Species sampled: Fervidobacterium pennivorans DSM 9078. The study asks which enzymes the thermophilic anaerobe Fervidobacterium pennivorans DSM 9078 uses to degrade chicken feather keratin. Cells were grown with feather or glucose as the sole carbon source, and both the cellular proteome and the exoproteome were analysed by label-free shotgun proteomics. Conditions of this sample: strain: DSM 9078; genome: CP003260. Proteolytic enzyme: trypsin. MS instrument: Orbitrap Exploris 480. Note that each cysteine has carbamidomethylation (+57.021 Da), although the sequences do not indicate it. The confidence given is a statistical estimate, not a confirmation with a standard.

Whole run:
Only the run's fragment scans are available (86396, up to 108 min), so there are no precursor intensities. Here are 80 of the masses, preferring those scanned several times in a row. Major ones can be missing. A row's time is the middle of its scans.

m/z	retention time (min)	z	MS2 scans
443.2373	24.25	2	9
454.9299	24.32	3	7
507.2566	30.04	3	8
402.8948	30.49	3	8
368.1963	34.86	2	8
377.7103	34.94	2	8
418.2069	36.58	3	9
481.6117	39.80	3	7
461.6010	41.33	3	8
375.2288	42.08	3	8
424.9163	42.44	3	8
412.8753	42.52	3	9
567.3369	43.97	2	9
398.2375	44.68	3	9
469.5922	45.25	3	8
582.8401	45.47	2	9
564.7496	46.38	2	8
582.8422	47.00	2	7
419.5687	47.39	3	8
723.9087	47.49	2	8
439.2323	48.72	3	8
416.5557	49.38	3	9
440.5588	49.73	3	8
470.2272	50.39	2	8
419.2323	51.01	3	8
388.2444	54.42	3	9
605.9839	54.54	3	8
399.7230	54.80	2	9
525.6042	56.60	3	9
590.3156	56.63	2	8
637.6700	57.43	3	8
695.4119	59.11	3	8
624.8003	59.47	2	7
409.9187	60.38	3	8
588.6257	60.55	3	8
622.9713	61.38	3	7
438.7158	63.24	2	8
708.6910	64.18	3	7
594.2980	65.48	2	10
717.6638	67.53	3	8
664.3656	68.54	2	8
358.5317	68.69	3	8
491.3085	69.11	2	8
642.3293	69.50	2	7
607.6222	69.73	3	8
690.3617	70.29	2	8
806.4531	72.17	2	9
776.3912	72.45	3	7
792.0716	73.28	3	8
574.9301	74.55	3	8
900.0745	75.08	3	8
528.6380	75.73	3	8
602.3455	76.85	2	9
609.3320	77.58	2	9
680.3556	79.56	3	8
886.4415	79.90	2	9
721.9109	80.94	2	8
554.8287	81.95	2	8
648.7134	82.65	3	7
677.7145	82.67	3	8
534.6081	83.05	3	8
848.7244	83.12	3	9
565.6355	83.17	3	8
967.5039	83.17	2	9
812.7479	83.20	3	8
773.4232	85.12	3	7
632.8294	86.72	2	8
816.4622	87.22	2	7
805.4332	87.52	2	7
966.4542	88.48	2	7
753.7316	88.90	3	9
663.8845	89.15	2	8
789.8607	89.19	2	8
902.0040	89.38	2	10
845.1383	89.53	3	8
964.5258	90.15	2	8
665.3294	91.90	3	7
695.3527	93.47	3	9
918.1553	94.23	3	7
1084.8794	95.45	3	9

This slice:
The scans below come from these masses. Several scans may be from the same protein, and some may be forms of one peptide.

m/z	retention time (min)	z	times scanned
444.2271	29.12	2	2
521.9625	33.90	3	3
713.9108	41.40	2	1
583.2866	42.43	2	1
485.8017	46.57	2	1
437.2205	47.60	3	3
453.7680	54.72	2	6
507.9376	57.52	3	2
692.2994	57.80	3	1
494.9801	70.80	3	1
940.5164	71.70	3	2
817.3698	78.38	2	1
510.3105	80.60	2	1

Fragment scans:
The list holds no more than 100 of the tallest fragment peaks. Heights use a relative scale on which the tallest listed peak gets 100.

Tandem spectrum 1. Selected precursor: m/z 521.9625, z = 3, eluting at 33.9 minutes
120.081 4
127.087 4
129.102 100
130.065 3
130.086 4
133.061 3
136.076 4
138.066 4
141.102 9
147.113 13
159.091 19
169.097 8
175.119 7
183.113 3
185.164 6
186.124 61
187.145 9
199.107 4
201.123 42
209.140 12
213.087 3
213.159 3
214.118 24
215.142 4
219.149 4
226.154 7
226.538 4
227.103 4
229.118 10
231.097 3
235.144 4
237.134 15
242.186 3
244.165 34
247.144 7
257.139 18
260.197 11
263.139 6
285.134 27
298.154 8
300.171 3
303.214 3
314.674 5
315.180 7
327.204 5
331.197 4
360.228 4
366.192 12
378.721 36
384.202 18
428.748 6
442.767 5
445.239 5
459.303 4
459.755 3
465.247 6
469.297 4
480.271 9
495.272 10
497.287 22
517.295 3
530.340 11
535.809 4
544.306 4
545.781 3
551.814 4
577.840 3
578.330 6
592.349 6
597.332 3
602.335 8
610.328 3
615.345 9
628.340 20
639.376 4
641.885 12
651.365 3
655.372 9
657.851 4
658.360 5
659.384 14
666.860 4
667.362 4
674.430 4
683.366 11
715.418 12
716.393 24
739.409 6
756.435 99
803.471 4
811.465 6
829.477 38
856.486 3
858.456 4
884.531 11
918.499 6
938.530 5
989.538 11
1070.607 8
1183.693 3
Peaks accounted for: 147.113: y1 +K, 244.165: y2 +P, 858.456: y8, 237.134: b2 +HV, 465.247: b4 +VE, 578.330: b5 +I, 129.102: y1-H2O, 130.086: y1-NH3, 226.154: y2-H2O, 655.372: y12-H2O^2+, 545.781: b10-H2O^2+, 209.140: a2
Top candidate: HVVEIKEDGTIVPK, fairly confident

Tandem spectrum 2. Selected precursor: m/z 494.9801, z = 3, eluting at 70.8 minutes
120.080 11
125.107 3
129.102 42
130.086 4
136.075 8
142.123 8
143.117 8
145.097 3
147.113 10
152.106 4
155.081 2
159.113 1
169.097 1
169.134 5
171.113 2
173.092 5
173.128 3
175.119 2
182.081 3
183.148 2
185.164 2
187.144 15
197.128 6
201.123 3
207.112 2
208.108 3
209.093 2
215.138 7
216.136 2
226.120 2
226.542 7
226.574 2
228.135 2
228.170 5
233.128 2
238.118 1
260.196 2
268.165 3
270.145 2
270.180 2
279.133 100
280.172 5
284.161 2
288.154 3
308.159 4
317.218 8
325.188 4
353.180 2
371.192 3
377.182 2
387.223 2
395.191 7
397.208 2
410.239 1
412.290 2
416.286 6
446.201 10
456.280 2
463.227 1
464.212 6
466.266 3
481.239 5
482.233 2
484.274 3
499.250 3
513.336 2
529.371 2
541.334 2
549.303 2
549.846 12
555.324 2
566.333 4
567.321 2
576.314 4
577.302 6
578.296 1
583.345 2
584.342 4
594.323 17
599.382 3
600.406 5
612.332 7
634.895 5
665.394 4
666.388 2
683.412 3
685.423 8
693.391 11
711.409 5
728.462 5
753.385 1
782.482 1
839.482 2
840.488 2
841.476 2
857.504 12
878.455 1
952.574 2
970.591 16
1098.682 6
Peaks accounted for: 147.113: y1 +K, 260.196: y2 +I, 317.218: y3 +G, 159.113: y3^2+, 416.286: y4 +V, 529.371: y5 +L, 600.406: y6 +A, 728.462: y7 +Q, 857.504: y8 +E, 970.591: y9 +L, 1098.682: y10 +K, 549.846: y10^2+, 599.382: y11^2+ +V, 634.895: y12^2+ +A, 685.423: y13^2+ +T, 215.138: b2 +LT, 513.336: b5 +AVK, 129.102: y1-H2O, 130.086: y1-NH3, 840.488: y8-NH3, 952.574: y9-H2O, 541.334: y10-NH3^2+, 197.128: b2-H2O, 268.165: b3-H2O, 187.144: a2, 270.180: internal LVG, 353.180: internal LEQ-H2O, 371.192: internal LEQ, 412.290: internal AVKL
Top candidate: LTAVKLEQALVGIK, confident

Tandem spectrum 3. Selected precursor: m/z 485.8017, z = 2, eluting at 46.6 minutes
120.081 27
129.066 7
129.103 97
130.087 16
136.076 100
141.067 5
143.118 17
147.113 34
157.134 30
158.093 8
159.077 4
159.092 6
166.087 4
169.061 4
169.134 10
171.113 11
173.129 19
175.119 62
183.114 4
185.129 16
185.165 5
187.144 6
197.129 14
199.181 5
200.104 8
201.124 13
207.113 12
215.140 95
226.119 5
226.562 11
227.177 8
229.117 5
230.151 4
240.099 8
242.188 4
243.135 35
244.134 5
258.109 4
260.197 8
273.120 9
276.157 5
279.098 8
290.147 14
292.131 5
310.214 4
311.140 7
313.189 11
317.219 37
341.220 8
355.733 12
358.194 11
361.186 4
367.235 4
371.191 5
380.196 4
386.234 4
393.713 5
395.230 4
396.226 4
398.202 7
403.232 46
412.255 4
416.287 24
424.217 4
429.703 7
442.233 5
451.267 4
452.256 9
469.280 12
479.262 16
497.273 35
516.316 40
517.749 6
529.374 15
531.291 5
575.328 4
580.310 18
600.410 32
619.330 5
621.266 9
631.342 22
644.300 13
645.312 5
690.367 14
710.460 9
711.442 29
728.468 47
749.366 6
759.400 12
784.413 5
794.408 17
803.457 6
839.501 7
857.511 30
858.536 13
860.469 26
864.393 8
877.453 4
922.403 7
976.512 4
Relative to scan 2, this peptide measures about 512.33 Da lighter. Shared peaks include scan 2's y1, y2, y3, y4, y5, y6, y7 and y8.
Peaks accounted for: 147.113: y1 +K, 260.197: y2 +I, 317.219: y3 +G, 416.287: y4 +V, 529.374: y5 +L, 600.410: y6 +A, 728.468: y7 +Q, 857.511: y8 +E, 243.135: b2 +LE, 371.191: b3 +Q, 442.233: b4 +A, 129.103: y1-H2O, 130.087: y1-NH3, 242.188: y2-H2O, 711.442: y7-NH3, 839.501: y8-H2O, 424.217: b4-H2O, 215.140: a2, 313.189: internal QAL, 341.220: internal ALVG, 412.255: internal QALV
Top candidate: LEQALVGIK, confident

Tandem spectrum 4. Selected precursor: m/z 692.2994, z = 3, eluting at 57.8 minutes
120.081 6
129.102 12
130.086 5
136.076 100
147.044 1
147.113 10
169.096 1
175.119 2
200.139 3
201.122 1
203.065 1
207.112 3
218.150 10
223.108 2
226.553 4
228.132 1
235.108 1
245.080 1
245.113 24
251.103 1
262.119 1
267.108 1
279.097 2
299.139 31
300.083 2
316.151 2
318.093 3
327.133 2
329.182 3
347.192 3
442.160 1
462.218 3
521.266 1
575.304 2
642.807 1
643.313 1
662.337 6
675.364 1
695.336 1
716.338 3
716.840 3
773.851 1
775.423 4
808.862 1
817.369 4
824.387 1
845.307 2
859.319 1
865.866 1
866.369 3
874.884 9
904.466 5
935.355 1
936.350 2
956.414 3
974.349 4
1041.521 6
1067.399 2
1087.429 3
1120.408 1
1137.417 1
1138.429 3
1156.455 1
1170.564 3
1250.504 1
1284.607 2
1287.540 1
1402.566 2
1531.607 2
Peaks accounted for: 147.113: y1 +K, 218.150: y2 +A, 347.192: y3 +E, 462.218: y4 +D, 575.304: y5 +L, 662.337: y6 +S, 775.423: y7 +I, 904.466: y8 +E, 1041.521: y9 +H, 521.266: y9^2+, 1170.564: y10 +E, 1284.607: y11 +N, 642.807: y11^2+, 716.338: y12^2+ +F, 773.851: y13^2+ +D, 817.369: y14^2+ +S, 874.884: y15^2+ +D, 956.414: y16^2+ +Y, 327.133: b2 +YY, 442.160: b3 +D, 129.102: y1-H2O, 130.086: y1-NH3, 200.139: y2-H2O, 201.122: y2-NH3, 329.182: y3-H2O, 808.862: y14-NH3^2+, 866.369: y15-NH3^2+, 299.139: a2, 203.065: internal DS, 251.103: internal YD-CO, 262.119: internal FN, 267.108: internal EH, 279.097: internal YD, 300.083: internal DSD-H2O, 316.151: internal SLD, 318.093: internal DSD, 120.081: imm(F), 136.076: imm(Y), 643.313: y11^2+ iso1, 716.840: y12^2+ iso1
Top candidate: YYDSDFNEHEISLDEAK, confident

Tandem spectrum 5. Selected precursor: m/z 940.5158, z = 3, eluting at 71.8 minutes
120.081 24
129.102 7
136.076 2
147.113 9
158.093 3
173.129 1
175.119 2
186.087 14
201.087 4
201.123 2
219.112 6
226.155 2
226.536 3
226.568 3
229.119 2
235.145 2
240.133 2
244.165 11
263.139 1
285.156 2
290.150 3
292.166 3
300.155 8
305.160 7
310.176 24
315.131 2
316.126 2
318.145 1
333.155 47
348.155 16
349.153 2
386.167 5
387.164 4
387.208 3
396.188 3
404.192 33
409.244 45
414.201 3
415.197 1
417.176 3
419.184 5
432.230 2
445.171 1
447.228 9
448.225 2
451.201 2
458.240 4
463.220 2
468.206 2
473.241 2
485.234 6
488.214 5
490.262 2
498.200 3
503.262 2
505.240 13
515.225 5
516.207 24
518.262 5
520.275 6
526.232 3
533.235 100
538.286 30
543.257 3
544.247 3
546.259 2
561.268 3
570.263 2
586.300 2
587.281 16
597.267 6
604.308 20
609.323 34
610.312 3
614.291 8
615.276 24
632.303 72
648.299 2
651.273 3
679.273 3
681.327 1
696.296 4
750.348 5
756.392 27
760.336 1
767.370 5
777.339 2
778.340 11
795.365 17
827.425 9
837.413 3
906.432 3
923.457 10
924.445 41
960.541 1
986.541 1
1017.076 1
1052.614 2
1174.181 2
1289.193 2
Peaks accounted for: 147.113: y1 +K, 244.165: y2 +P, 986.541: y9, 960.541: y17^2+, 1017.076: y18^2+ +I, 1052.614: y19^2+ +A, 201.123: b2 +LS, 129.102: y1-H2O, 226.155: y2-H2O, 173.129: a2
Top candidate: LSDGTELAIIDKHVVEIKEDGTIVPK, fairly confident

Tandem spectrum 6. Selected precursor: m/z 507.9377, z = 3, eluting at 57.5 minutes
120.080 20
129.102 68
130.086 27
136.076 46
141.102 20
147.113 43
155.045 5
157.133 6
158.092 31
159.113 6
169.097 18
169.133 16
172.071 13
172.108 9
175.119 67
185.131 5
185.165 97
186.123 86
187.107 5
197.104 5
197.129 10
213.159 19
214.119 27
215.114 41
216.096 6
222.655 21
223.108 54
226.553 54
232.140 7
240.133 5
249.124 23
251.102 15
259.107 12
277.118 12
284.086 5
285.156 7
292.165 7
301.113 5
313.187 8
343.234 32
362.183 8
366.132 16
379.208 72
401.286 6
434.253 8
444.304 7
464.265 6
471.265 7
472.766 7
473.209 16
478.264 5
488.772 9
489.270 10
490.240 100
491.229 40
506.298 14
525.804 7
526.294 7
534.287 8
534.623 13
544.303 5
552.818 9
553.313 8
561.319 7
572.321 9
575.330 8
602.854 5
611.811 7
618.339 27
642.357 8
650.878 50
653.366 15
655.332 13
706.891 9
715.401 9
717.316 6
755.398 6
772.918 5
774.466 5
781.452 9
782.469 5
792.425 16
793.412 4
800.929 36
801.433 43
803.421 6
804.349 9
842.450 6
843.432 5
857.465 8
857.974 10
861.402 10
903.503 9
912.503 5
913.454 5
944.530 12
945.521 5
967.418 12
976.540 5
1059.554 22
Peaks accounted for: 147.113: y1 +K, 343.234: y3 +PV, 506.298: y4 +Y, 653.366: y5 +F, 944.530: y7 +YK, 472.766: y7^2+, 1059.554: y8 +D, 611.811: y9^2+ +Y, 655.332: y10^2+ +S, 213.159: b2 +IV, 129.102: y1-H2O, 130.086: y1-NH3, 489.270: y4-NH3, 185.165: a2, 366.132: internal SYD, 120.080: imm(F), 136.076: imm(Y)
Top candidate: IVSYDYKFYPVK, confident

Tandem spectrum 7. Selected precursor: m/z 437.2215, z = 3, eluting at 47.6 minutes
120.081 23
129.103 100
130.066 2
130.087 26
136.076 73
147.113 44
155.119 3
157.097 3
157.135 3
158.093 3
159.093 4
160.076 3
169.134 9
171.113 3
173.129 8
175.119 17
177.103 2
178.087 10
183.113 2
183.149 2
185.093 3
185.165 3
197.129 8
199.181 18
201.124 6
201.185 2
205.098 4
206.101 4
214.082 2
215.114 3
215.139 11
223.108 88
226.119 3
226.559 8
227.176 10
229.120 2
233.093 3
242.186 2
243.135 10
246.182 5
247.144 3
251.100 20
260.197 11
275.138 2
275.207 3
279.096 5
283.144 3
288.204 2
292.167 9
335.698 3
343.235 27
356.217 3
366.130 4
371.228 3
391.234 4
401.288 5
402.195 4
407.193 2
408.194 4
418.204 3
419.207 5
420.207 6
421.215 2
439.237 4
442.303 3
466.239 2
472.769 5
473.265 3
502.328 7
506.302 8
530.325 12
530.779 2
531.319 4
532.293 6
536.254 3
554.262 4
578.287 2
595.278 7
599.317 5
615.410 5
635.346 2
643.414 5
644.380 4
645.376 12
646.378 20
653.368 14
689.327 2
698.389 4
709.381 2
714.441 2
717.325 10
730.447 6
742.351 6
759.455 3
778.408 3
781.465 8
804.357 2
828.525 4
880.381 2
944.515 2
Against scan 6, this peptide measures about 212.15 Da lighter. The peaks in common include scan 6's y1, y3, y4, y5, y7 and y7^2+.
Peaks accounted for: 147.113: y1 +K, 246.182: y2 +V, 343.235: y3 +P, 506.302: y4 +Y, 653.368: y5 +F, 781.465: y6 +K, 391.234: y6^2+, 944.515: y7 +Y, 472.769: y7^2+, 251.100: b2 +SY, 366.130: b3 +D, 804.357: b6 +YKF, 129.103: y1-H2O, 130.087: y1-NH3, 233.093: b2-H2O, 223.108: a2, 169.134: internal PV-CO, 197.129: internal PV, 279.096: internal YD, 292.167: internal YK, 407.193: internal DYK, 408.194: internal FYP, 439.237: internal YKF, 554.262: internal DYKF, 120.081: imm(F), 136.076: imm(Y)
Top candidate: SYDYKFYPVK, confident

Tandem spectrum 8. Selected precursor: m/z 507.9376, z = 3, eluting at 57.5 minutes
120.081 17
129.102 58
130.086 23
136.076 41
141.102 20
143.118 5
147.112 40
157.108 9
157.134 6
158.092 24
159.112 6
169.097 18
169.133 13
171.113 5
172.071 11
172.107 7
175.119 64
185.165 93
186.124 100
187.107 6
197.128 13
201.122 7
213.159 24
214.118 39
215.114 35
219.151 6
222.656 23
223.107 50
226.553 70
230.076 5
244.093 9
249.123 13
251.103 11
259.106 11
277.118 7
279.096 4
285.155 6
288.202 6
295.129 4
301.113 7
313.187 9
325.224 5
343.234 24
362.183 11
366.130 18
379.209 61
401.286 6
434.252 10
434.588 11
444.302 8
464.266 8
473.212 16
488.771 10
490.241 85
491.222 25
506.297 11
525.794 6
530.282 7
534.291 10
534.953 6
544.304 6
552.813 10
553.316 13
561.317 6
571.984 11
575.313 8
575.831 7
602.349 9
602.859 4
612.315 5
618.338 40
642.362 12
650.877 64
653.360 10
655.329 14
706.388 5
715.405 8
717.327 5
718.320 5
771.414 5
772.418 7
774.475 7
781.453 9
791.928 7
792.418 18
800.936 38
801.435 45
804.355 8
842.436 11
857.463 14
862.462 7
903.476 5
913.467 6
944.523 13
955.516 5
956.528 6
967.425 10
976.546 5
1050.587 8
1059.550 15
The same precursor as scan 6 and at about the same time. The peaks in common include scan 6's b2, y1, y3, y4, y5, y7, y8 and y10^2+.
Peaks accounted for: 147.112: y1 +K, 343.234: y3 +PV, 506.297: y4 +Y, 653.360: y5 +F, 781.453: y6 +K, 944.523: y7 +Y, 1059.550: y8 +D, 530.282: y8^2+, 655.329: y10^2+ +SY, 213.159: b2 +IV, 129.102: y1-H2O, 130.086: y1-NH3, 325.224: y3-H2O, 185.165: a2, 120.081: imm(F), 136.076: imm(Y)
Top candidate: IVSYDYKFYPVK, confident

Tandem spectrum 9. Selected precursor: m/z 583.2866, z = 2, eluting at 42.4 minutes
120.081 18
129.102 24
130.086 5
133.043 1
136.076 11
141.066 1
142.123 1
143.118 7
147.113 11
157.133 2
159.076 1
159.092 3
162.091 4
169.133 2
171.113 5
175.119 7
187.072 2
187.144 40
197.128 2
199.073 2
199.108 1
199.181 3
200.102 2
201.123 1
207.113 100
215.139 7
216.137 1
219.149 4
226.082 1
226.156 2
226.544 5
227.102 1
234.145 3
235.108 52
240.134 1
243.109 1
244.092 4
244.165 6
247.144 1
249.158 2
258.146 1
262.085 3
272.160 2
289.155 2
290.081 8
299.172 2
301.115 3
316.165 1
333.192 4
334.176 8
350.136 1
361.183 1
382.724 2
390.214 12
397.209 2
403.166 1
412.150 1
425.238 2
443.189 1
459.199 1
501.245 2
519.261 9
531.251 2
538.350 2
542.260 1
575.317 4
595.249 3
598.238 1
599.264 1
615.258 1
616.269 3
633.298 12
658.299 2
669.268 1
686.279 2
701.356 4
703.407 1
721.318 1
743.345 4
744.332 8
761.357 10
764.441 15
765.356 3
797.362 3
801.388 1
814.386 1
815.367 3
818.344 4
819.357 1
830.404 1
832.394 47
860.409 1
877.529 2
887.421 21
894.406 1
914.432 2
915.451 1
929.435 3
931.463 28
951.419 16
Peaks accounted for: 147.113: y1 +K, 333.192: y2 +W, 390.214: y3 +G, 519.261: y4 +E, 633.298: y5 +N, 761.357: y6 +Q, 832.394: y7 +A, 931.463: y8 +V, 235.108: b2 +SF, 334.176: b3 +V, 129.102: y1-H2O, 130.086: y1-NH3, 501.245: y4-H2O, 616.269: y5-NH3, 743.345: y6-H2O, 744.332: y6-NH3, 814.386: y7-H2O, 914.432: y8-NH3, 531.251: y9-NH3^2+, 316.165: b3-H2O, 815.367: b8-H2O, 207.113: a2, 143.118: internal VA-CO, 159.076: internal EG-CO, 171.113: internal VA, 187.072: internal EG, 200.102: internal AQ, 219.149: internal FV-CO, 226.082: internal NE-H2O, 243.109: internal QN, 244.092: internal NE, 247.144: internal FV, 299.172: internal VAQ, 301.115: internal NEG, 443.189: internal AQNE, 120.081: imm(F), 159.092: imm(W)
Top candidate: SFVAQNEGWK, confident

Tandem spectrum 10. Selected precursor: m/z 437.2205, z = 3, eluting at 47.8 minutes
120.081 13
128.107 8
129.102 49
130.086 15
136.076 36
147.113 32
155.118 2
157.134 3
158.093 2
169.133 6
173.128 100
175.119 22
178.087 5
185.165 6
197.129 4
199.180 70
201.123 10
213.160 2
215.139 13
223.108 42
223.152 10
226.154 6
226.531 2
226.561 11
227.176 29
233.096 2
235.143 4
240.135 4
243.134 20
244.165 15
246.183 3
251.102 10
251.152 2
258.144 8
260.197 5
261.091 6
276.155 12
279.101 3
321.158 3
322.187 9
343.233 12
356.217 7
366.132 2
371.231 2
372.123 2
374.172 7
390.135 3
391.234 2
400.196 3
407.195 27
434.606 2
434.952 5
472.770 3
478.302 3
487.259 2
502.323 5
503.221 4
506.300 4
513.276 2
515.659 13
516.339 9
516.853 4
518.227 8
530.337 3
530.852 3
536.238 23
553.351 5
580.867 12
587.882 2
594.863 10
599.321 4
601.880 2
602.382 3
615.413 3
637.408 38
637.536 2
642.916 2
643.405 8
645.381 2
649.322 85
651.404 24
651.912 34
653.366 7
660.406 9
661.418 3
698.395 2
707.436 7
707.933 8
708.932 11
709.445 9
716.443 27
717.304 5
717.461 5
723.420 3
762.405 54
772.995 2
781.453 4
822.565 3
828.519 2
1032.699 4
The same precursor as scan 7 and at about the same time. The peaks in common include that scan's y1, y2, y3, y4, y5, y6, y6^2+ and y7^2+.
Peaks accounted for: 147.113: y1 +K, 246.183: y2 +V, 343.233: y3 +P, 506.300: y4 +Y, 653.366: y5 +F, 781.453: y6 +K, 391.234: y6^2+, 472.770: y7^2+ +Y, 251.102: b2 +SY, 366.132: b3 +D, 129.102: y1-H2O, 130.086: y1-NH3, 233.096: b2-H2O, 223.108: a2, 120.081: imm(F), 136.076: imm(Y)
Top candidate: SYDYKFYPVK, confident

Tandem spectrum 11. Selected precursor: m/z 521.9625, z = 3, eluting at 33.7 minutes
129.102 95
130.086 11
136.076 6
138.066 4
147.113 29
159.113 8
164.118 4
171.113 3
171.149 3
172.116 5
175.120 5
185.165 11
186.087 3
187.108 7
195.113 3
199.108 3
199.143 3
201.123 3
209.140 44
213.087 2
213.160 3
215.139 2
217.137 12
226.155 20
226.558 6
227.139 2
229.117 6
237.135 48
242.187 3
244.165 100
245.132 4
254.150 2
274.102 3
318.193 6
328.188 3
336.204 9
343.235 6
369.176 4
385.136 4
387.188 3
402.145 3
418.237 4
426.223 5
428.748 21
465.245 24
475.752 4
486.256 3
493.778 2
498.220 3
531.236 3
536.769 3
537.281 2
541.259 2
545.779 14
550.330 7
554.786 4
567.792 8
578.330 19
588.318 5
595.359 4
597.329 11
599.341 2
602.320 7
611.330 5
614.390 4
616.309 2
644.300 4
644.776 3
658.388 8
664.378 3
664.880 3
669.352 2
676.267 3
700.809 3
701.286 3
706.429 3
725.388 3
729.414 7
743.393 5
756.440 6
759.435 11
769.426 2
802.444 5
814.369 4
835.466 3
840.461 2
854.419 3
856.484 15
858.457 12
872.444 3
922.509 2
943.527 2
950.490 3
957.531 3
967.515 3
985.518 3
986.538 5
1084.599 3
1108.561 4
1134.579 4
The same precursor as scan 1 and at about the same time. The peaks in common include that scan's b2, b4, b5, y1, y2 and y8.
Peaks accounted for: 147.113: y1 +K, 244.165: y2 +P, 343.235: y3 +V, 614.390: y6 +GTI, 729.414: y7 +D, 858.457: y8 +E, 986.538: y9 +K, 493.778: y9^2+, 550.330: y10^2+ +I, 664.378: y12^2+ +VE, 237.135: b2 +HV, 336.204: b3 +V, 465.245: b4 +E, 578.330: b5 +I, 706.429: b6 +K, 835.466: b7 +E, 418.237: b7^2+, 950.490: b8 +D, 475.752: b8^2+, 1108.561: b10 +GT, 554.786: b10^2+, 611.330: b11^2+ +I, 129.102: y1-H2O, 130.086: y1-NH3, 226.155: y2-H2O, 227.139: y2-NH3, 318.193: b3-H2O, 545.779: b10-H2O^2+, 602.320: b11-H2O^2+, 209.140: a2, 171.149: internal VV-CO, 185.165: internal IV-CO, 199.143: internal VV, 201.123: internal VE-CO, 213.160: internal IV, 215.139: internal TI, 229.117: internal VE, 242.187: internal IK, 274.102: internal DGT, 328.188: internal VVE, 387.188: internal DGTI, 486.256: internal IKED, 664.880: y12^2+ iso1
Top candidate: HVVEIKEDGTIVPK, confident
Another precursor seems to contribute: VSPTNLNGIK (2+, m/z 521.80): 187.108: b2, 658.388: y6, 759.435: y7, 856.484: y8, 943.527: y9

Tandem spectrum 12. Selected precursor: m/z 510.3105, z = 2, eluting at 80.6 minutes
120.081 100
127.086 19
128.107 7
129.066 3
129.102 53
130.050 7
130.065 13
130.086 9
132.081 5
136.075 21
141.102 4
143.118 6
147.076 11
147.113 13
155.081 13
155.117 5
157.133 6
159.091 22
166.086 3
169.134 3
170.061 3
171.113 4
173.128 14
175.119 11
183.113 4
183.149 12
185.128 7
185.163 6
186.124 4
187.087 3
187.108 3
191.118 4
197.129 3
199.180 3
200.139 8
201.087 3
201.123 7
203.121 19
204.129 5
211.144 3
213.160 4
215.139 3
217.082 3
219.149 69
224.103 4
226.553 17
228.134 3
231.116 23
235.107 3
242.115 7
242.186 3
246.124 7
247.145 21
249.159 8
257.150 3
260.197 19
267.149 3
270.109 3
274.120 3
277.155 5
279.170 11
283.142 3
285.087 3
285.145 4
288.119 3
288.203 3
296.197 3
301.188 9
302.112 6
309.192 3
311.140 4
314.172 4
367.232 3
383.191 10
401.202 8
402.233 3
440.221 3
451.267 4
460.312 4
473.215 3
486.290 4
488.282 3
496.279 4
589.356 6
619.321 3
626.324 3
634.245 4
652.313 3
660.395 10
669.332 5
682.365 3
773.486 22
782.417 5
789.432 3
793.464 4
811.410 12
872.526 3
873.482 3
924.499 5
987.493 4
Peaks accounted for: 260.197: y2 +KL, 460.312: y4 +SI, 589.356: y5 +E, 660.395: y6 +A, 773.486: y7 +L, 247.145: b2 +FV, 242.186: y2-H2O, 219.149: a2, 270.109: internal AES-H2O, 288.119: internal AES, 314.172: internal LAE, 401.202: internal LAES, 120.081: imm(F)
Top candidate: FVLAESIKL, leaning

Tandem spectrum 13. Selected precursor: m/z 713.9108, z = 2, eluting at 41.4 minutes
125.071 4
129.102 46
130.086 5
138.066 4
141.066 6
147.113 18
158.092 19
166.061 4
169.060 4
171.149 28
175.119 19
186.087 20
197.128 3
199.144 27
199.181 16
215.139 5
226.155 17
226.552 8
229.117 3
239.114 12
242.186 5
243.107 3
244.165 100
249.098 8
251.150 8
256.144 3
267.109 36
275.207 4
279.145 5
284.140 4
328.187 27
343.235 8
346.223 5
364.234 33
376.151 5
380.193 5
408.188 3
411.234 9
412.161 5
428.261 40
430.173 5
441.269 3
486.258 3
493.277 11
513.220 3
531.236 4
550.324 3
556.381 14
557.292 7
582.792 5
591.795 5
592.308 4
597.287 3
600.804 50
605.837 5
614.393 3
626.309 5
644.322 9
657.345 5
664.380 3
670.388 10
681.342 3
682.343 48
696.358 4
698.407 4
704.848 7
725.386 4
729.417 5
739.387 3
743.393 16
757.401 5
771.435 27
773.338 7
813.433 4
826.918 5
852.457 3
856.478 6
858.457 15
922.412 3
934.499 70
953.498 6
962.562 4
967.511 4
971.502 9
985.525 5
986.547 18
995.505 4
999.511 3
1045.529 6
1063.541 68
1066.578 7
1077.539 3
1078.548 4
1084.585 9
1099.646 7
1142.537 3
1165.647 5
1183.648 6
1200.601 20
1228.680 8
Compared with scan 1, the neutral mass is about 137.06 Da lighter. The peaks in common include scan 1's y1, y2 and y8. Moved by the same mass: scan 1's b4 to 328.187 (b3 here), b5 to 441.269 (b4 here).
Peaks accounted for: 147.113: y1 +K, 244.165: y2 +P, 343.235: y3 +V, 614.393: y6 +GTI, 729.417: y7 +D, 858.457: y8 +E, 986.547: y9 +K, 1099.646: y10 +I, 550.324: y10^2+, 1228.680: y11 +E, 664.380: y12^2+ +V, 199.144: b2 +VV, 328.187: b3 +E, 441.269: b4 +I, 698.407: b6 +KE, 813.433: b7 +D, 971.502: b9 +GT, 486.258: b9^2+, 1084.585: b10 +I, 1183.648: b11 +V, 129.102: y1-H2O, 130.086: y1-NH3, 226.155: y2-H2O, 605.837: y11-H2O^2+, 852.457: b8-H2O, 953.498: b9-H2O, 1066.578: b10-H2O, 1165.647: b11-H2O, 171.149: a2
Top candidate: VVEIKEDGTIVPK, confident

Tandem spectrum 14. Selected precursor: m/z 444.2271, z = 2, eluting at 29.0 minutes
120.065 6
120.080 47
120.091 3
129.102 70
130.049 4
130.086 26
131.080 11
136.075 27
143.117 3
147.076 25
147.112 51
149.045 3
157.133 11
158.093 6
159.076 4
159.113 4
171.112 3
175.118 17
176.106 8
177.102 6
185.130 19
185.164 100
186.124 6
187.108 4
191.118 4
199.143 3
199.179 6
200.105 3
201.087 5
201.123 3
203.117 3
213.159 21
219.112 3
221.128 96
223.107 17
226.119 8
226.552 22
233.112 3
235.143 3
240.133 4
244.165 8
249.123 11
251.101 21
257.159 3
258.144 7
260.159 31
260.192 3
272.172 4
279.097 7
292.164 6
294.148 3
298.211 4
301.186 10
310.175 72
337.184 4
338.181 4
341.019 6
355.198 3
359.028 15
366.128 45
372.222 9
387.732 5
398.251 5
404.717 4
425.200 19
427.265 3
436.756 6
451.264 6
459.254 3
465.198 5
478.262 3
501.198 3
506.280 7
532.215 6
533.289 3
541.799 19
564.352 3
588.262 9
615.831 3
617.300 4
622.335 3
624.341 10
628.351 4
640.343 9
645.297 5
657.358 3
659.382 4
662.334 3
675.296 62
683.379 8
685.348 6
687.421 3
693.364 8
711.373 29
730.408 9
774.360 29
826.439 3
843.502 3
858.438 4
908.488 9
Compared with scan 8, this peptide measures about 634.35 Da lighter. Recurring here: that scan's b2 and y1. Moved by the same mass: that scan's y7 to 310.175 (y2 here), y8 to 425.200 (y3 here).
Peaks accounted for: 147.112: y1 +K, 310.175: y2 +Y, 425.200: y3 +D, 588.262: y4 +Y, 675.296: y5 +S, 774.360: y6 +V, 213.159: b2 +IV, 129.102: y1-H2O, 130.086: y1-NH3, 292.164: y2-H2O, 185.164: a2, 366.128: internal SYD, 465.198: internal VSYD, 136.075: imm(Y)
Top candidate: IVSYDYK, confident

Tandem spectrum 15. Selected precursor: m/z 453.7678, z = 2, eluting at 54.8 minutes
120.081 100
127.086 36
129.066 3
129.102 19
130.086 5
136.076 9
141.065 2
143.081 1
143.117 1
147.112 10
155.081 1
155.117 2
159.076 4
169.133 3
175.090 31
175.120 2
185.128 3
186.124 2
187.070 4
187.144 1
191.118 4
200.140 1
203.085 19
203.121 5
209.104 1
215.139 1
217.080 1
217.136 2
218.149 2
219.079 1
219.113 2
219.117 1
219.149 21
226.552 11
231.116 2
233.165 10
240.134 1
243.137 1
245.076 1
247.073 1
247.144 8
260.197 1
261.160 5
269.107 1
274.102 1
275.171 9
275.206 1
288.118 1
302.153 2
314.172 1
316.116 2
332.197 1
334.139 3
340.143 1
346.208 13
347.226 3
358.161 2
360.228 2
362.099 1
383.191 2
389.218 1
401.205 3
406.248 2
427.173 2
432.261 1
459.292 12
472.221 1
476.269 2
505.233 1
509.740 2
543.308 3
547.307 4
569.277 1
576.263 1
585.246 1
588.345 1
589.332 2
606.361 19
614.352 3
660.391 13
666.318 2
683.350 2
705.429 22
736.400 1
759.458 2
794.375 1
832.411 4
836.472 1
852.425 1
Peaks accounted for: 147.112: y1 +K, 260.197: y2 +I, 347.226: y3 +S, 476.269: y4 +E, 547.307: y5 +A, 660.391: y6 +L, 759.458: y7 +V, 247.144: b2 +FV, 360.228: b3 +L, 129.102: y1-H2O, 130.086: y1-NH3, 219.149: a2, 288.118: internal AES, 314.172: internal LAE, 401.205: internal LAES, 120.081: imm(F)
Top candidate: FVLAESIK, confident
Another precursor seems to contribute: AMVFLAGAK (2+, m/z 454.26): 203.085: b2, 218.149: y2, 275.171: y3, 302.153: b3, 346.208: y4, 459.292: y5, 606.361: y6, 705.429: y7, 836.472: y8

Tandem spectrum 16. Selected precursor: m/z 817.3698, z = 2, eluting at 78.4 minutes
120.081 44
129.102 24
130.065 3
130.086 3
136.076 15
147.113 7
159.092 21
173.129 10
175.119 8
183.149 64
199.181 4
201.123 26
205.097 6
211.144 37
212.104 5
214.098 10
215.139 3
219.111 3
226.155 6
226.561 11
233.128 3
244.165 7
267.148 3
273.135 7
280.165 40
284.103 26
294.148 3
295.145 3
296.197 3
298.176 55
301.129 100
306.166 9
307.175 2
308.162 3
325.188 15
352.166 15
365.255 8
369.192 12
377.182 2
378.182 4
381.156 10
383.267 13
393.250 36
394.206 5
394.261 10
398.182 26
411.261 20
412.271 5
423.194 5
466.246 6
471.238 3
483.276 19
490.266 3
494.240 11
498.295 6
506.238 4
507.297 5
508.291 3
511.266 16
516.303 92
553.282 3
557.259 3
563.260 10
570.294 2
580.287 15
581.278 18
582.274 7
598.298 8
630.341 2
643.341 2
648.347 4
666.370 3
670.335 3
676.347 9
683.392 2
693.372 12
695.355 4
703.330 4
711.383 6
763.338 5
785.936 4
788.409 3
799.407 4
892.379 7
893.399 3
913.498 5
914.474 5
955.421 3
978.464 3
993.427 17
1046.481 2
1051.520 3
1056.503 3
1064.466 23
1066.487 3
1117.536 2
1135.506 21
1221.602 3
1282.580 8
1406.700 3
Peaks accounted for: 175.119: y1 +R, 506.238: y4 +AME, 763.338: y6 +QE, 892.379: y7 +E, 993.427: y8 +T, 1064.466: y9 +A, 1135.506: y10 +A, 1282.580: y11 +F, 205.097: b2 +FG, 352.166: b3 +F, 120.081: imm(F)
Top candidate: FGFFAATEQEAMER, fairly confident

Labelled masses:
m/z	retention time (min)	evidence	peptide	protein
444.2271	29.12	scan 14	IVSYDYK	ABC-type dipeptide/oligopeptide/nickel transport system, permease component (H9UEE7)
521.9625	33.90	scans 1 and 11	HVVEIKEDGTIVPK	ABC-type dipeptide/oligopeptide/nickel transport system, permease component (H9UEE7)
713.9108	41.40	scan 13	VVEIKEDGTIVPK	ABC-type dipeptide/oligopeptide/nickel transport system, permease component (H9UEE7)
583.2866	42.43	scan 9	SFVAQNEGWK	ABC-type dipeptide/oligopeptide/nickel transport system, permease component (H9UEE7)
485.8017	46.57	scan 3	LEQALVGIK	ABC-type dipeptide/oligopeptide/nickel transport system, permease component (H9UEE7)
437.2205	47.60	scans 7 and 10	SYDYKFYPVK	ABC-type dipeptide/oligopeptide/nickel transport system, permease component (H9UEE7)
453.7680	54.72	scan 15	FVLAESIK	ABC-type dipeptide/oligopeptide/nickel transport system, permease component (H9UEE7)
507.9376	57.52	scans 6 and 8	IVSYDYKFYPVK	ABC-type dipeptide/oligopeptide/nickel transport system, permease component (H9UEE7)
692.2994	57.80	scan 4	YYDSDFNEHEISLDEAK	ABC-type dipeptide/oligopeptide/nickel transport system, permease component (H9UEE7)
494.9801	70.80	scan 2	LTAVKLEQALVGIK	ABC-type dipeptide/oligopeptide/nickel transport system, permease component (H9UEE7)
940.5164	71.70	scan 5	LSDGTELAIIDKHVVEIKEDGTIVPK	ABC-type dipeptide/oligopeptide/nickel transport system, permease component (H9UEE7)
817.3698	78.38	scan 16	FGFFAATEQEAMER	ABC-type dipeptide/oligopeptide/nickel transport system, permease component (H9UEE7)
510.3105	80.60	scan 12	FVLAESIKL (uncertain)	ABC-type dipeptide/oligopeptide/nickel transport system, permease component (H9UEE7), if the peptide is right

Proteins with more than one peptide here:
- Scans 1, 2, 3, 4, 5, 6, 7, 8, 9, 10, 11, 13, 14, 15 and 16: 12 peptides of ABC-type dipeptide/oligopeptide/nickel transport system, permease component (Ferpe_1839, H9UEE7). These scans cover residues 136-161, 173-180 and 233-299 of its 571 residues. Scan 12 may belong here too.